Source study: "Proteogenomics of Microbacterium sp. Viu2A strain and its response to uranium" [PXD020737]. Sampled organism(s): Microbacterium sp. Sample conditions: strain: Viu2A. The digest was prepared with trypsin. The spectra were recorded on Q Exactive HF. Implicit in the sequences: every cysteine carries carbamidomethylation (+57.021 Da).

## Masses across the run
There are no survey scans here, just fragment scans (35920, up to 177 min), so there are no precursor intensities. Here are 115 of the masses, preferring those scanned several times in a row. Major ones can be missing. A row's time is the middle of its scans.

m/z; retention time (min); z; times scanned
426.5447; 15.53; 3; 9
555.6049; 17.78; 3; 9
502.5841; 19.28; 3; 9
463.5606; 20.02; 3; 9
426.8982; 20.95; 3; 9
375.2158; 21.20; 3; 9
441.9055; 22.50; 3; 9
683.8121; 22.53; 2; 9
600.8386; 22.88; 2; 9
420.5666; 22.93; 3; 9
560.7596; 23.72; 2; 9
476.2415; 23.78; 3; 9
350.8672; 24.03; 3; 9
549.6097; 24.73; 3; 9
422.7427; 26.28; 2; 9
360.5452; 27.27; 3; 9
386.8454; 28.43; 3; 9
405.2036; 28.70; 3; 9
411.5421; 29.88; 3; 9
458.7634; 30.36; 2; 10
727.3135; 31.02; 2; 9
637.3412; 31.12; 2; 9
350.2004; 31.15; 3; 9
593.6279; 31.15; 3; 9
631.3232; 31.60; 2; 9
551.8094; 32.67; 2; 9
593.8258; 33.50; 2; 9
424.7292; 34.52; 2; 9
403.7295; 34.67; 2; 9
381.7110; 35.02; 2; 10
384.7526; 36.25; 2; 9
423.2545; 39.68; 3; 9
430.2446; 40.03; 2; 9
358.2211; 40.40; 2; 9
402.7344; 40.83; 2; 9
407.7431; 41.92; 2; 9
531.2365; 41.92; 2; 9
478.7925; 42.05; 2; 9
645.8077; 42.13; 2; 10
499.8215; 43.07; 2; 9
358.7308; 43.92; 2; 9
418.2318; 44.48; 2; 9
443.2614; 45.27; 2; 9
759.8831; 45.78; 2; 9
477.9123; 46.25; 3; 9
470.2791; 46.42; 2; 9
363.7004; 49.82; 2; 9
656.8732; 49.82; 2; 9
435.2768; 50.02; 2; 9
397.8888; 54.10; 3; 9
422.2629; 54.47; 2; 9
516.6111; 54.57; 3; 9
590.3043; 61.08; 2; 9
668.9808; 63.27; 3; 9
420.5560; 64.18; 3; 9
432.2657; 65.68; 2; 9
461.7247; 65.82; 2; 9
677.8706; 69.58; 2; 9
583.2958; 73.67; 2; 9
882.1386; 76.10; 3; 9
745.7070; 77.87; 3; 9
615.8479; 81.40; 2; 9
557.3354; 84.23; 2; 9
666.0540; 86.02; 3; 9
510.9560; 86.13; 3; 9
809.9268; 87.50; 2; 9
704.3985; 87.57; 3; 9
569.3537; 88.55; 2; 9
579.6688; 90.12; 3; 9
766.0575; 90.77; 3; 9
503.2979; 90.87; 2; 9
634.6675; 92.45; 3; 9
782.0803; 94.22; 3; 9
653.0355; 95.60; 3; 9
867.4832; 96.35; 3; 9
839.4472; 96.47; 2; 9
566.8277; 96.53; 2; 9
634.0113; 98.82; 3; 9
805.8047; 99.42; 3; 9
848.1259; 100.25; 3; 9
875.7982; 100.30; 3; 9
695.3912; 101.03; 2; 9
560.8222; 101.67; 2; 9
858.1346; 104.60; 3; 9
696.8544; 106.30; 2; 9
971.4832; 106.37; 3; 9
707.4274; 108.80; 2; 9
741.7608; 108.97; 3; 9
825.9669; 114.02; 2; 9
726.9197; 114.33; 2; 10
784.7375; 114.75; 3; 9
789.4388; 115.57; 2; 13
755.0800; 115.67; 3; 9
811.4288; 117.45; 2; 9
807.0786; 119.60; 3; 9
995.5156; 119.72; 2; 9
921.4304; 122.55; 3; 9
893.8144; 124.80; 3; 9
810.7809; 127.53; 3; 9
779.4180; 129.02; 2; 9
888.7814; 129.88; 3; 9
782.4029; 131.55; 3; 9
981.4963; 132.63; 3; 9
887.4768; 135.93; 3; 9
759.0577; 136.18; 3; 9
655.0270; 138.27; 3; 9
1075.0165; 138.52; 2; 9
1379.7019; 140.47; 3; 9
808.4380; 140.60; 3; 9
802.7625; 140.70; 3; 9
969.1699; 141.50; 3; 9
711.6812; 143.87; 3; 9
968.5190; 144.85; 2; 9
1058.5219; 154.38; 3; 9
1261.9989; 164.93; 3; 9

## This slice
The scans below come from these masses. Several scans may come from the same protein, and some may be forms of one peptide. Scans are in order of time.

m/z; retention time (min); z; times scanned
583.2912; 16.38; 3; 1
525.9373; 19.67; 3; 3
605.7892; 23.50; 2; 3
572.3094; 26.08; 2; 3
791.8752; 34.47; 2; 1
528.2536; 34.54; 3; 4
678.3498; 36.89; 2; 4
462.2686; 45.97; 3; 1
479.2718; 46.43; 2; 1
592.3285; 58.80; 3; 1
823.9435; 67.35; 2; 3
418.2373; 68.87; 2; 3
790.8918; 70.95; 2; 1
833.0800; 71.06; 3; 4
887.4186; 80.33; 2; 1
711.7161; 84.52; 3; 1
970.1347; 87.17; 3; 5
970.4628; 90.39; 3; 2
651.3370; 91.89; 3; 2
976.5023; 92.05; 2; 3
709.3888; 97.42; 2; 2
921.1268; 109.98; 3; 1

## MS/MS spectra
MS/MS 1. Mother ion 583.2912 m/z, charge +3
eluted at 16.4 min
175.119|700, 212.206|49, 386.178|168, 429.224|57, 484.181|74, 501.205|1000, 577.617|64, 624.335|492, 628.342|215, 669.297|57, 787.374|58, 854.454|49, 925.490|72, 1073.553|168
Interpretation: RNDDPAHASRPGAIDR
Estimated confidence: probable
From: 3-oxoacyl-[acyl-carrier-protein] synthase 2 (F6W70_09200, A0A4Y4B8S5, Microbacterium maritypicum)
Peak identities: 501.205 -> b4, 175.119 -> y1, 624.335 -> y12^2+, 628.342 -> y6, 386.178 -> b3, 484.181 -> b4-NH3, 925.490 -> y9-NH3, 577.617 -> precursor-NH3^3+, 787.374 -> b15^2+, 669.297 -> b6, 854.454 -> y8-NH3

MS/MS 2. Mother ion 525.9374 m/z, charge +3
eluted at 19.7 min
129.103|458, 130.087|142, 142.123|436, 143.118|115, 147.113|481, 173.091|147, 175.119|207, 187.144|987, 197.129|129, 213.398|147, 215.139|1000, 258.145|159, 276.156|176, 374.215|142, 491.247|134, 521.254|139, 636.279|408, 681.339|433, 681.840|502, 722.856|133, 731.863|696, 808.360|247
Interpretation: ITGTLRNEEASQEK
Estimated confidence: probable
From: Sugar ABC transporter ATP-binding protein (NMQ05_16050, A0ACD4B5C2, Microbacterium maritypicum)
Peak identities: 215.139 -> b2, 187.144 -> a2, 731.863 -> y13^2+, 681.840 -> y12^2+ 13C, 147.113 -> y1, 129.103 -> y1-H2O, 681.339 -> y12^2+, 276.156 -> y2, 258.145 -> y2-H2O, 130.087 -> y1-NH3, 491.247 -> y4, 722.856 -> y13-H2O^2+, 197.129 -> b2-H2O

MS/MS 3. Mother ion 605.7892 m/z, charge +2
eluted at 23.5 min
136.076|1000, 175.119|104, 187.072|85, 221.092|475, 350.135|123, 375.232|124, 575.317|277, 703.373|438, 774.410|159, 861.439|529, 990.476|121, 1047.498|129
Interpretation: YGESAQAETVR
Estimated confidence: confident
From: Bifunctional (P)ppGpp synthetase/guanosine-3',5'-bis(Diphosphate) 3'-pyrophosphohydrolase (NMQ05_08710, A0ACD4BAH1, Microbacterium maritypicum)
Peak identities: 136.076 -> Imm-Y, 861.439 -> y8, 221.092 -> b2, 703.373 -> y6, 575.317 -> y5, 774.410 -> y7, 1047.498 -> y10, 375.232 -> y3, 350.135 -> b3, 990.476 -> y9, 175.119 -> y1, 187.072 -> int GE

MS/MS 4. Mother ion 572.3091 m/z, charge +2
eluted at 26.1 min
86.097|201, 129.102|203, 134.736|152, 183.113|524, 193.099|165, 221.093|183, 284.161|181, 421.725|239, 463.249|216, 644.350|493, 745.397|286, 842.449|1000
Interpretation: VTTPTGQAVGGR
Estimated confidence: probable
From: Family 20 glycosylhydrolase (NMQ05_00550, A0ACD4B6U7, Microbacterium maritypicum)
Peak identities: 842.449 -> y9, 183.113 -> b2-H2O, 644.350 -> y7, 745.397 -> y8, 421.725 -> y9^2+, 463.249 -> y10-H2O^2+, 284.161 -> b3-H2O

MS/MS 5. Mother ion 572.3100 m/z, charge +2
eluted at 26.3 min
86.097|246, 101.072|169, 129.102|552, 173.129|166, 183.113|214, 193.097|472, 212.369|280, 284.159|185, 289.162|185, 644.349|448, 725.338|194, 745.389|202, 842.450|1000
Same precursor as scan 4 and at about the same time. Shared peaks include that scan's y7, y8 and y9.
Interpretation: VTTPTGQAVGGR
Estimated confidence: probable
From: Family 20 glycosylhydrolase (NMQ05_00550, A0ACD4B6U7, Microbacterium maritypicum)
Peak identities: 842.450 -> y9, 644.349 -> y7, 183.113 -> b2-H2O, 745.389 -> y8, 289.162 -> y3, 284.159 -> b3-H2O, 101.072 -> Imm-Q, 173.129 -> a2

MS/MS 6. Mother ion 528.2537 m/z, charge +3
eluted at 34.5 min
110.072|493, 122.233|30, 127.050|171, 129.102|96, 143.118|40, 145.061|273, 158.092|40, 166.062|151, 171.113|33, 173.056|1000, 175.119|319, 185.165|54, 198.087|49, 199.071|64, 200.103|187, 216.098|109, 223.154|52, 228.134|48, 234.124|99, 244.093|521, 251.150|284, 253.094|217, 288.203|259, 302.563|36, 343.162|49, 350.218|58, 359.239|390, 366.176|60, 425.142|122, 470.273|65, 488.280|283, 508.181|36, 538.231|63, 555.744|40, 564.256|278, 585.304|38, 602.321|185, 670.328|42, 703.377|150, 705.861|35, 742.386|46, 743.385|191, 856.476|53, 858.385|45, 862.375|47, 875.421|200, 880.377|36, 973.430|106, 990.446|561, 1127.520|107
Interpretation: DGAVIHDGDTNEAIR
Estimated confidence: confident
From: ABC transporter ATP-binding protein (PWF71_10755, A0AAJ5SHY4, Microbacterium maritypicum)
Peak identities: 173.056 -> b2, 990.446 -> y9, 244.093 -> b3, 110.072 -> Imm-H, 359.239 -> y3, 175.119 -> y1, 251.150 -> int IH, 488.280 -> y4, 564.256 -> y10^2+, 145.061 -> a2, 288.203 -> y2, 253.094 -> int HD, 875.421 -> y8, 602.321 -> y5, 703.377 -> y6, 425.142 -> int HDGD, 216.098 -> a3, 1127.520 -> y10, 973.430 -> y9-NH3, 470.273 -> y4-H2O, 366.176 -> int IHD, 350.218 -> int VIH, 223.154 -> int IH-CO, 343.162 -> b4, 228.134 -> int GAV, 862.375 -> b9-H2O, 858.385 -> y8-NH3, 670.328 -> y12^2+, 158.092 -> y1-NH3, 143.118 -> int AV-CO, 555.744 -> y10-NH3^2+, 585.304 -> y5-NH3, 880.377 -> b9, 171.113 -> int AV

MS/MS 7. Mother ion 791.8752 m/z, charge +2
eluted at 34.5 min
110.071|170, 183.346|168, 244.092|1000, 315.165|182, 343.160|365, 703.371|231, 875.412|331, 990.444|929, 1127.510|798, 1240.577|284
Same neutral mass as scan 6, in a different charge state and at about the same time. Recurring here: scan 6's b3, b4, y6, y8, y9 and y10.
Interpretation: DGAVIHDGDTNEAIR
Estimated confidence: probable
From: ABC transporter ATP-binding protein (PWF71_10755, A0AAJ5SHY4, Microbacterium maritypicum)
Peak identities: 244.092 -> b3, 990.444 -> y9, 1127.510 -> y10, 343.160 -> b4, 875.412 -> y8, 1240.577 -> y11, 703.371 -> y6, 315.165 -> a4, 110.071 -> Imm-H

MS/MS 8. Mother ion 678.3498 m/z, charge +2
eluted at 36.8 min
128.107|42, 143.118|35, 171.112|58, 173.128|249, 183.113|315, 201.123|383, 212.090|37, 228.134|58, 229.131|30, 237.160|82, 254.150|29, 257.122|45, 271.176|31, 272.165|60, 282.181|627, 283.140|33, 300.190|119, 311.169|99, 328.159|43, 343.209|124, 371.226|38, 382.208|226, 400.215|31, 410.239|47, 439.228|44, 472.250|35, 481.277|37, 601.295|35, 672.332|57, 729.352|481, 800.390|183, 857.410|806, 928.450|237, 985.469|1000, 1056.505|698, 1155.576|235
Interpretation: VTVAGAGAGAEEARP
Estimated confidence: confident
From: ABC transporter ATP-binding protein (PWF71_10755, A0AAJ5SHY4, Microbacterium maritypicum)
Peak identities: 985.469 -> y11, 857.410 -> y9, 1056.505 -> y12, 282.181 -> b3-H2O, 729.352 -> y7, 201.123 -> b2, 183.113 -> b2-H2O, 173.128 -> a2, 928.450 -> y10, 1155.576 -> y13, 800.390 -> y8, 343.209 -> y3, 300.190 -> b3, 171.112 -> int VA, 228.134 -> int VAG, 672.332 -> y6, 410.239 -> b5-H2O, 257.122 -> int AGAG, 371.226 -> b4, 481.277 -> b6-H2O, 143.118 -> int VA-CO, 472.250 -> y4, 601.295 -> y5

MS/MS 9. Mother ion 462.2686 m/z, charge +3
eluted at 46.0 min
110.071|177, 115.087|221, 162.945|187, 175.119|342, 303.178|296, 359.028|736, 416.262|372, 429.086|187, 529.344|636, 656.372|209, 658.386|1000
Interpretation: KLNAQTAELLQR
Estimated confidence: confident
From: Sugar ABC transporter ATP-binding protein (NMQ05_16050, A0ACD4B5C2, Microbacterium maritypicum)
Peak identities: 658.386 -> y5, 529.344 -> y4, 416.262 -> y3, 175.119 -> y1, 303.178 -> y2, 656.372 -> b6

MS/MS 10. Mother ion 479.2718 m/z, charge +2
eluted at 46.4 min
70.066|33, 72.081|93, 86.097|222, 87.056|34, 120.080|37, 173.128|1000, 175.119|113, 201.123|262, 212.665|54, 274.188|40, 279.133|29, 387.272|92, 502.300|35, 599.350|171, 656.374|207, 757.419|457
Interpretation: SITGPDIVR
Estimated confidence: confident
From: ABC transporter ATP-binding protein (PWF71_10755, A0AAJ5SHY4, Microbacterium maritypicum)
Peak identities: 173.128 -> a2, 757.419 -> y7, 201.123 -> b2, 86.097 -> Imm-L/I, 656.374 -> y6, 599.350 -> y5, 175.119 -> y1, 72.081 -> Imm-V, 387.272 -> y3, 274.188 -> y2, 502.300 -> y4, 70.066 -> Imm-P

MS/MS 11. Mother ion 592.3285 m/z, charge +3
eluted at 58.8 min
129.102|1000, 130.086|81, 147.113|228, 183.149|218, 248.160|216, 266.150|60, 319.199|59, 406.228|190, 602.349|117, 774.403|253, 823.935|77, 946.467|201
Interpretation: KVFGDRIDEIPVSATK
Estimated confidence: probable
From: 3-oxoacyl-[acyl-carrier-protein] synthase 2 (F6W70_09200, A0A4Y4B8S5, Microbacterium maritypicum)
Peak identities: 129.102 -> y1-H2O, 774.403 -> y14^2+, 147.113 -> y1, 248.160 -> y2, 406.228 -> y4, 602.349 -> y6, 130.086 -> y1-NH3, 823.935 -> y15^2+, 319.199 -> y3

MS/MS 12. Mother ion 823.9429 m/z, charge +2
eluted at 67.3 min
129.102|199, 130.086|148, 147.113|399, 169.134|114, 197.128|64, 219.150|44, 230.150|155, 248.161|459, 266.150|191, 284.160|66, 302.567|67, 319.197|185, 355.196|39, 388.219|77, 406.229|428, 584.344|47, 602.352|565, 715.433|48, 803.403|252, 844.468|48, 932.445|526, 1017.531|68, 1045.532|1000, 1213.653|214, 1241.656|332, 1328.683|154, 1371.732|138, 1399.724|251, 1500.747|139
Compared with scan 11, this peptide measures about 128.09 Da lighter. The peaks in common include scan 11's y1, y2, y3, y4 and y6.
Interpretation: VFGDRIDEIPVSATK
Estimated confidence: confident
From: 3-oxoacyl-[acyl-carrier-protein] synthase 2 (F6W70_09200, A0A4Y4B8S5, Microbacterium maritypicum)
Peak identities: 1045.532 -> b9, 602.352 -> y6, 932.445 -> b8, 248.161 -> y2, 406.229 -> y4, 147.113 -> y1, 1241.656 -> b11, 803.403 -> b7, 1399.724 -> b13, 1213.653 -> a11, 129.102 -> y1-H2O, 266.150 -> int PVS-H2O, 319.197 -> y3, 230.150 -> y2-H2O, 1328.683 -> b12, 130.086 -> y1-NH3, 1500.747 -> b14, 1371.732 -> a13, 169.134 -> int PV-CO, 388.219 -> y4-H2O, 1017.531 -> a9, 284.160 -> int PVS, 197.128 -> int PV, 844.468 -> y8, 715.433 -> y7, 584.344 -> y6-H2O, 219.150 -> a2, 355.196 -> int PVSA

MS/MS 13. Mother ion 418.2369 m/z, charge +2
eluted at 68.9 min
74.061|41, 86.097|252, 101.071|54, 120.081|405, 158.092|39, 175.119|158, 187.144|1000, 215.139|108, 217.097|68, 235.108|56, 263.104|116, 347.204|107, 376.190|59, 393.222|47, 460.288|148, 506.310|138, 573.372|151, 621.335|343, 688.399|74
Interpretation: FDLLATR
Estimated confidence: confident
From: tRNA pseudouridine synthase B (truB, A0AAD3X4A1, Microbacterium maritypicum)
Peak identities: 120.081 -> Imm-F, 86.097 -> Imm-L/I, 175.119 -> y1, 573.372 -> y5, 460.288 -> y4, 263.104 -> b2, 347.204 -> y3, 688.399 -> y6, 376.190 -> b3, 235.108 -> a2, 74.061 -> Imm-T, 158.092 -> y1-NH3

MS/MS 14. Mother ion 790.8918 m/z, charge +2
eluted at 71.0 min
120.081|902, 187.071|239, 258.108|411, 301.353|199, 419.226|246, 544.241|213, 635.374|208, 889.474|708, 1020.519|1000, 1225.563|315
Interpretation: QADFVMASQALGQSK
Estimated confidence: possible
From: ABC transporter permease (F6W70_05425, A0AAD3ZZS3, Microbacterium maritypicum), if the peptide is right
Peak identities: 1020.519 -> y10, 120.081 -> Imm-F, 889.474 -> y9, 419.226 -> y4, 187.071 -> int AD, 544.241 -> b5-NH3

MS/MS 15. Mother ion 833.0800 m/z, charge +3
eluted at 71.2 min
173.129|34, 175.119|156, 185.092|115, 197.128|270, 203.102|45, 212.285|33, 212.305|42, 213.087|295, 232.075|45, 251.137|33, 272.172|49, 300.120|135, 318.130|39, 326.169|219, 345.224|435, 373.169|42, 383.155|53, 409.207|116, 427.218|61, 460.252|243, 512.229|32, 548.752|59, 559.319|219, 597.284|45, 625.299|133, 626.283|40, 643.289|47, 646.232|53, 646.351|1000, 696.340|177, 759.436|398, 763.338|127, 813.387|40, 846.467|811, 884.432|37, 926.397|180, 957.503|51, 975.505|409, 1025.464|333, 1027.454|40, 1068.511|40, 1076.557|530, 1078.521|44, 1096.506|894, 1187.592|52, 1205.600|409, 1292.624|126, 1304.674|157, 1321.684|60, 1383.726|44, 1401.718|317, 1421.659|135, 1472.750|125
Interpretation: PDSTPQHYVAPVETESISVDAVR
Estimated confidence: confident
From: ABC transporter permease (F6W70_05425, A0AAD3ZZS3, Microbacterium maritypicum)
Peak identities: 646.351 -> y6, 1096.506 -> b10, 846.467 -> y8, 1076.557 -> y10, 345.224 -> y3, 1205.600 -> y11, 975.505 -> y9, 759.436 -> y7, 1025.464 -> b9, 1401.718 -> y13, 213.087 -> b2, 197.128 -> int PV, 460.252 -> y4, 326.169 -> int PVE, 559.319 -> y5, 926.397 -> b8, 1304.674 -> y12, 175.119 -> y1, 300.120 -> b3, 1421.659 -> b13, 763.338 -> b7, 1292.624 -> b12, 1472.750 -> y14, 185.092 -> a2, 427.218 -> int PVET, 548.752 -> b10^2+, 383.155 -> b4-H2O, 1187.592 -> y11-H2O, 957.503 -> y9-H2O, 643.289 -> int PVETES, 597.284 -> b11^2+, 373.169 -> b7-H2O^2+, 1068.511 -> a10, 626.283 -> b6, 318.130 -> int TES

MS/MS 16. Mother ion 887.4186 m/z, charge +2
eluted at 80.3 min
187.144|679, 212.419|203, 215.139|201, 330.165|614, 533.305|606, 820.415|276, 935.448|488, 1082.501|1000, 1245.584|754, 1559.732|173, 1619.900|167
Interpretation: TLDAQYFDTADGTLSR
Estimated confidence: probable
From: CYTH domain-containing protein (NMQ05_07030, A0ACD4BA44, Microbacterium maritypicum)
Peak identities: 1082.501 -> y10, 1245.584 -> y11, 187.144 -> a2, 330.165 -> b3, 533.305 -> y5, 935.448 -> y9, 820.415 -> y8, 215.139 -> b2

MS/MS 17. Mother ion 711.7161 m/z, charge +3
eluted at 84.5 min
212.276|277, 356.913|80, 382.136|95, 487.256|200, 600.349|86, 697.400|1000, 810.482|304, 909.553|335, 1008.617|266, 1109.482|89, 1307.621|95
Interpretation: QSGSGLTLDHEVVLPLGTGPR
Estimated confidence: probable
From: Beta-propeller fold lactonase family protein (PWF71_00485, A0AAJ6AQZ8, Microbacterium maritypicum)
Peak identities: 697.400 -> y7, 909.553 -> y9, 810.482 -> y8, 1008.617 -> y10, 487.256 -> y5, 382.136 -> int DHE, 600.349 -> y6

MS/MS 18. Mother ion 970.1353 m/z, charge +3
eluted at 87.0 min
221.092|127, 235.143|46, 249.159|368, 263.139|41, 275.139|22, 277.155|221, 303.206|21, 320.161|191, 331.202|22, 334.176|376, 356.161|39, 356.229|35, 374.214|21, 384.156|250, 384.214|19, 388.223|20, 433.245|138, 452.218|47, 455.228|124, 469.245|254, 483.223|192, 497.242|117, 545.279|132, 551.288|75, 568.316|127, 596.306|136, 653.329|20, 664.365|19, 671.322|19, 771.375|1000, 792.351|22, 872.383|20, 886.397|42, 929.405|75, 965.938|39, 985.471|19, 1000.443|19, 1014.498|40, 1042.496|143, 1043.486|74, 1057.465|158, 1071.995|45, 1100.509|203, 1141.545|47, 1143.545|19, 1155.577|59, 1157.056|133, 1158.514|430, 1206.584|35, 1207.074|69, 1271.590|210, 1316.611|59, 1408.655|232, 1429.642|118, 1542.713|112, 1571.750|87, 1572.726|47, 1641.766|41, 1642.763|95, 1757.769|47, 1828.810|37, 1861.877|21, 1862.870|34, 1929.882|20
Interpretation: IYGYVLGGGVTADAYHITGNDPEGNGAAR
Estimated confidence: confident
From: 3-oxoacyl-[acyl-carrier-protein] synthase 2 (F6W70_09200, A0A4Y4B8S5, Microbacterium maritypicum)
Peak identities: 771.375 -> y8, 1158.514 -> y12, 334.176 -> b3, 249.159 -> a2, 469.245 -> a4, 384.156 -> int YGY, 1408.655 -> y14, 277.155 -> b2, 1271.590 -> y13, 1100.509 -> y23^2+, 483.223 -> int YGYV, 320.161 -> int GYV, 1057.465 -> y11, 433.245 -> int GYVL, 596.306 -> b5, 1157.056 -> y24^2+, 545.279 -> y6, 568.316 -> a5, 221.092 -> int YG, 497.242 -> b4, 1642.763 -> y16, 1571.750 -> y15, 1043.486 -> y21^2+, 1316.611 -> y27^2+, 1757.769 -> y17, 235.143 -> int YV-CO, 1071.995 -> y22^2+, 886.397 -> y9, 263.139 -> int YV, 1828.810 -> y18, 1206.584 -> y25^2+, 374.214 -> y4, 1929.882 -> y19, 1000.443 -> y10

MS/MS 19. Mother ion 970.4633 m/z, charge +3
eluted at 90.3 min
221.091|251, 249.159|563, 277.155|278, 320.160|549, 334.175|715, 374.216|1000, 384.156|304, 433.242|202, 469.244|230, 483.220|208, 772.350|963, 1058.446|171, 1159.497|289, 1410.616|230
Relative to scan 18, the neutral mass is about 0.98 Da heavier. Recurring here: that scan's b2, b3 and y4. Shifted by that mass: scan 18's y8 to 772.350, y11 to 1058.446, y12 to 1159.497.
Interpretation: IYGYVLGGGVTADAYHITGNDPEGN(+0.98)GAAR
Estimated confidence: possible
From: 3-oxoacyl-[acyl-carrier-protein] synthase 2 (F6W70_09200, A0A4Y4B8S5, Microbacterium maritypicum), if the peptide is right
Peak identities: 374.216 -> y4, 772.350 -> y8, 334.175 -> b3, 249.159 -> a2, 320.160 -> int GYV, 384.156 -> int YGY, 1159.497 -> y12, 277.155 -> b2, 221.091 -> int YG, 483.220 -> int YGYV, 433.242 -> int GYVL, 1058.446 -> y11

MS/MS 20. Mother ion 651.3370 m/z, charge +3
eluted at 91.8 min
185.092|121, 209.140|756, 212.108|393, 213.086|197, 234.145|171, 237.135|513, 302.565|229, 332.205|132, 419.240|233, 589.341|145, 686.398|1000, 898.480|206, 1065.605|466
Interpretation: VAPPTINMTEPDPAVPFR
Estimated confidence: possible
From: 3-oxoacyl-[acyl-carrier-protein] synthase 2 (F6W70_09200, A0A4Y4B8S5, Microbacterium maritypicum), if the peptide is right
Peak identities: 686.398 -> y6, 419.240 -> y3, 898.480 -> y8, 589.341 -> y5

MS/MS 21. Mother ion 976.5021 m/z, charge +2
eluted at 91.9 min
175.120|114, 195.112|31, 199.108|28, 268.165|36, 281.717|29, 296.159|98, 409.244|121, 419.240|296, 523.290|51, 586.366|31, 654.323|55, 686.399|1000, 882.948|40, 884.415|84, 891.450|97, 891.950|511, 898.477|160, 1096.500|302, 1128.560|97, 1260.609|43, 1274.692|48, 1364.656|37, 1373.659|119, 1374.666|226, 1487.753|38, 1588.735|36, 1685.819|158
Interpretation: VAPPTINMTEPDPAVPFR
Estimated confidence: probable
From: 3-oxoacyl-[acyl-carrier-protein] synthase 2 (F6W70_09200, A0A4Y4B8S5, Microbacterium maritypicum)
Peak identities: 686.399 -> y6, 419.240 -> y3, 898.477 -> y8, 409.244 -> int PPTI, 1373.659 -> y12, 175.120 -> y1, 296.159 -> int PPT, 1128.560 -> y10, 891.450 -> y16^2+, 654.323 -> int PPTINM, 523.290 -> int PPTIN, 882.948 -> y16-NH3^2+, 268.165 -> b3, 195.112 -> int PP, 199.108 -> int PT

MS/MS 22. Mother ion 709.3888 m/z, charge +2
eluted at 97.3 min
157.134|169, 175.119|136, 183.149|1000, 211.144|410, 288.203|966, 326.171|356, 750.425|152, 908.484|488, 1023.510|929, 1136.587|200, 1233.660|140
Interpretation: LAPLDGTTFVDLR
Estimated confidence: confident
From: ABC transporter ATP-binding protein (PWF71_10755, A0AAJ5SHY4, Microbacterium maritypicum)
Peak identities: 183.149 -> int PL-CO, 288.203 -> y2, 1023.510 -> y9, 908.484 -> y8, 211.144 -> int PL, 326.171 -> int PLD, 1136.587 -> y10, 157.134 -> a2, 750.425 -> y6, 1233.660 -> y11, 175.119 -> y1

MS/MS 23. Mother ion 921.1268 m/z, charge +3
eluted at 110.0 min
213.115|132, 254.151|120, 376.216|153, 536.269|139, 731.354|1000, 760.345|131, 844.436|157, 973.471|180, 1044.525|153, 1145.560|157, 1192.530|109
Interpretation: GITANVVAPGFIETDMTAELPEETQK
Estimated confidence: possible
From: Beta-ketoacyl-ACP reductase (NMQ05_08155, A0ACD4BAD6, Microbacterium maritypicum), if the peptide is right
Peak identities: 731.354 -> y6, 973.471 -> y8, 1145.560 -> y10, 844.436 -> y7, 376.216 -> y3, 1044.525 -> y9, 254.151 -> b3-H2O

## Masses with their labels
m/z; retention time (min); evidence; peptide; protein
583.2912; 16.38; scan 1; RNDDPAHASRPGAIDR; 3-oxoacyl-[acyl-carrier-protein] synthase 2 (A0A4Y4B8S5)
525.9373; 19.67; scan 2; ITGTLRNEEASQEK; Sugar ABC transporter ATP-binding protein (A0ACD4B5C2)
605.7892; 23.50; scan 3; YGESAQAETVR; Bifunctional (P)ppGpp synthetase/guanosine-3',5'-bis(Diphosphate) 3'-pyrophosphohydrolase (A0ACD4BAH1)
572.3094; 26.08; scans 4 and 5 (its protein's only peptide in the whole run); VTTPTGQAVGGR; Family 20 glycosylhydrolase (A0ACD4B6U7) (rests on one peptide)
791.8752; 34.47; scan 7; DGAVIHDGDTNEAIR; ABC transporter ATP-binding protein (A0AAJ5SHY4)
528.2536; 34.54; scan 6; DGAVIHDGDTNEAIR; ABC transporter ATP-binding protein (A0AAJ5SHY4)
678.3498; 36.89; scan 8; VTVAGAGAGAEEARP; ABC transporter ATP-binding protein (A0AAJ5SHY4)
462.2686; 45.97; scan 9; KLNAQTAELLQR; Sugar ABC transporter ATP-binding protein (A0ACD4B5C2)
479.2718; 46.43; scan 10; SITGPDIVR; ABC transporter ATP-binding protein (A0AAJ5SHY4)
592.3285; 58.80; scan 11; KVFGDRIDEIPVSATK; 3-oxoacyl-[acyl-carrier-protein] synthase 2 (A0A4Y4B8S5)
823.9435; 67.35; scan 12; VFGDRIDEIPVSATK; 3-oxoacyl-[acyl-carrier-protein] synthase 2 (A0A4Y4B8S5)
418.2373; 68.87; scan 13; FDLLATR; truB
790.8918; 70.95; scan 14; QADFVMASQALGQSK (uncertain); ABC transporter permease (A0AAD3ZZS3), if the peptide is right
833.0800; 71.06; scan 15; PDSTPQHYVAPVETESISVDAVR; ABC transporter permease (A0AAD3ZZS3)
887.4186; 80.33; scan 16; TLDAQYFDTADGTLSR; CYTH domain-containing protein (A0ACD4BA44)
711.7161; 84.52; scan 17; QSGSGLTLDHEVVLPLGTGPR; Beta-propeller fold lactonase family protein (A0AAJ6AQZ8)
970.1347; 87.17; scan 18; IYGYVLGGGVTADAYHITGNDPEGNGAAR; 3-oxoacyl-[acyl-carrier-protein] synthase 2 (A0A4Y4B8S5)
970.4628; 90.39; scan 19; IYGYVLGGGVTADAYHITGNDPEGN(+0.98)GAAR (uncertain); 3-oxoacyl-[acyl-carrier-protein] synthase 2 (A0A4Y4B8S5), if the peptide is right
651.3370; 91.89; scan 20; VAPPTINMTEPDPAVPFR (uncertain); 3-oxoacyl-[acyl-carrier-protein] synthase 2 (A0A4Y4B8S5), if the peptide is right
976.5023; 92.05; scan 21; VAPPTINMTEPDPAVPFR; 3-oxoacyl-[acyl-carrier-protein] synthase 2 (A0A4Y4B8S5)
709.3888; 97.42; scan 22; LAPLDGTTFVDLR; ABC transporter ATP-binding protein (A0AAJ5SHY4)
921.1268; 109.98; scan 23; GITANVVAPGFIETDMTAELPEETQK (uncertain); Beta-ketoacyl-ACP reductase (A0ACD4BAD6), if the peptide is right

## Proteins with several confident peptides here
- Scans 1, 11, 12, 18 and 21: 5 peptides of 3-oxoacyl-[acyl-carrier-protein] synthase 2 (F6W70_09200, A0A4Y4B8S5, Microbacterium maritypicum). These scans cover residues 210-225, 252-280, 319-334 and 360-377 of its 412 residues. Scans 19 and 20 may belong here too.
- Scans 2 and 9: 2 peptides of Sugar ABC transporter ATP-binding protein (NMQ05_16050, A0ACD4B5C2, Microbacterium maritypicum). These scans cover residues 117-128 and 476-489 of its 500 residues.
- Scans 6, 7, 8, 10 and 22: 4 peptides of ABC transporter ATP-binding protein (PWF71_10755, A0AAJ5SHY4, Microbacterium maritypicum). These scans cover residues 2-10, 226-240, 327-339 and 389-403 of its 403 residues.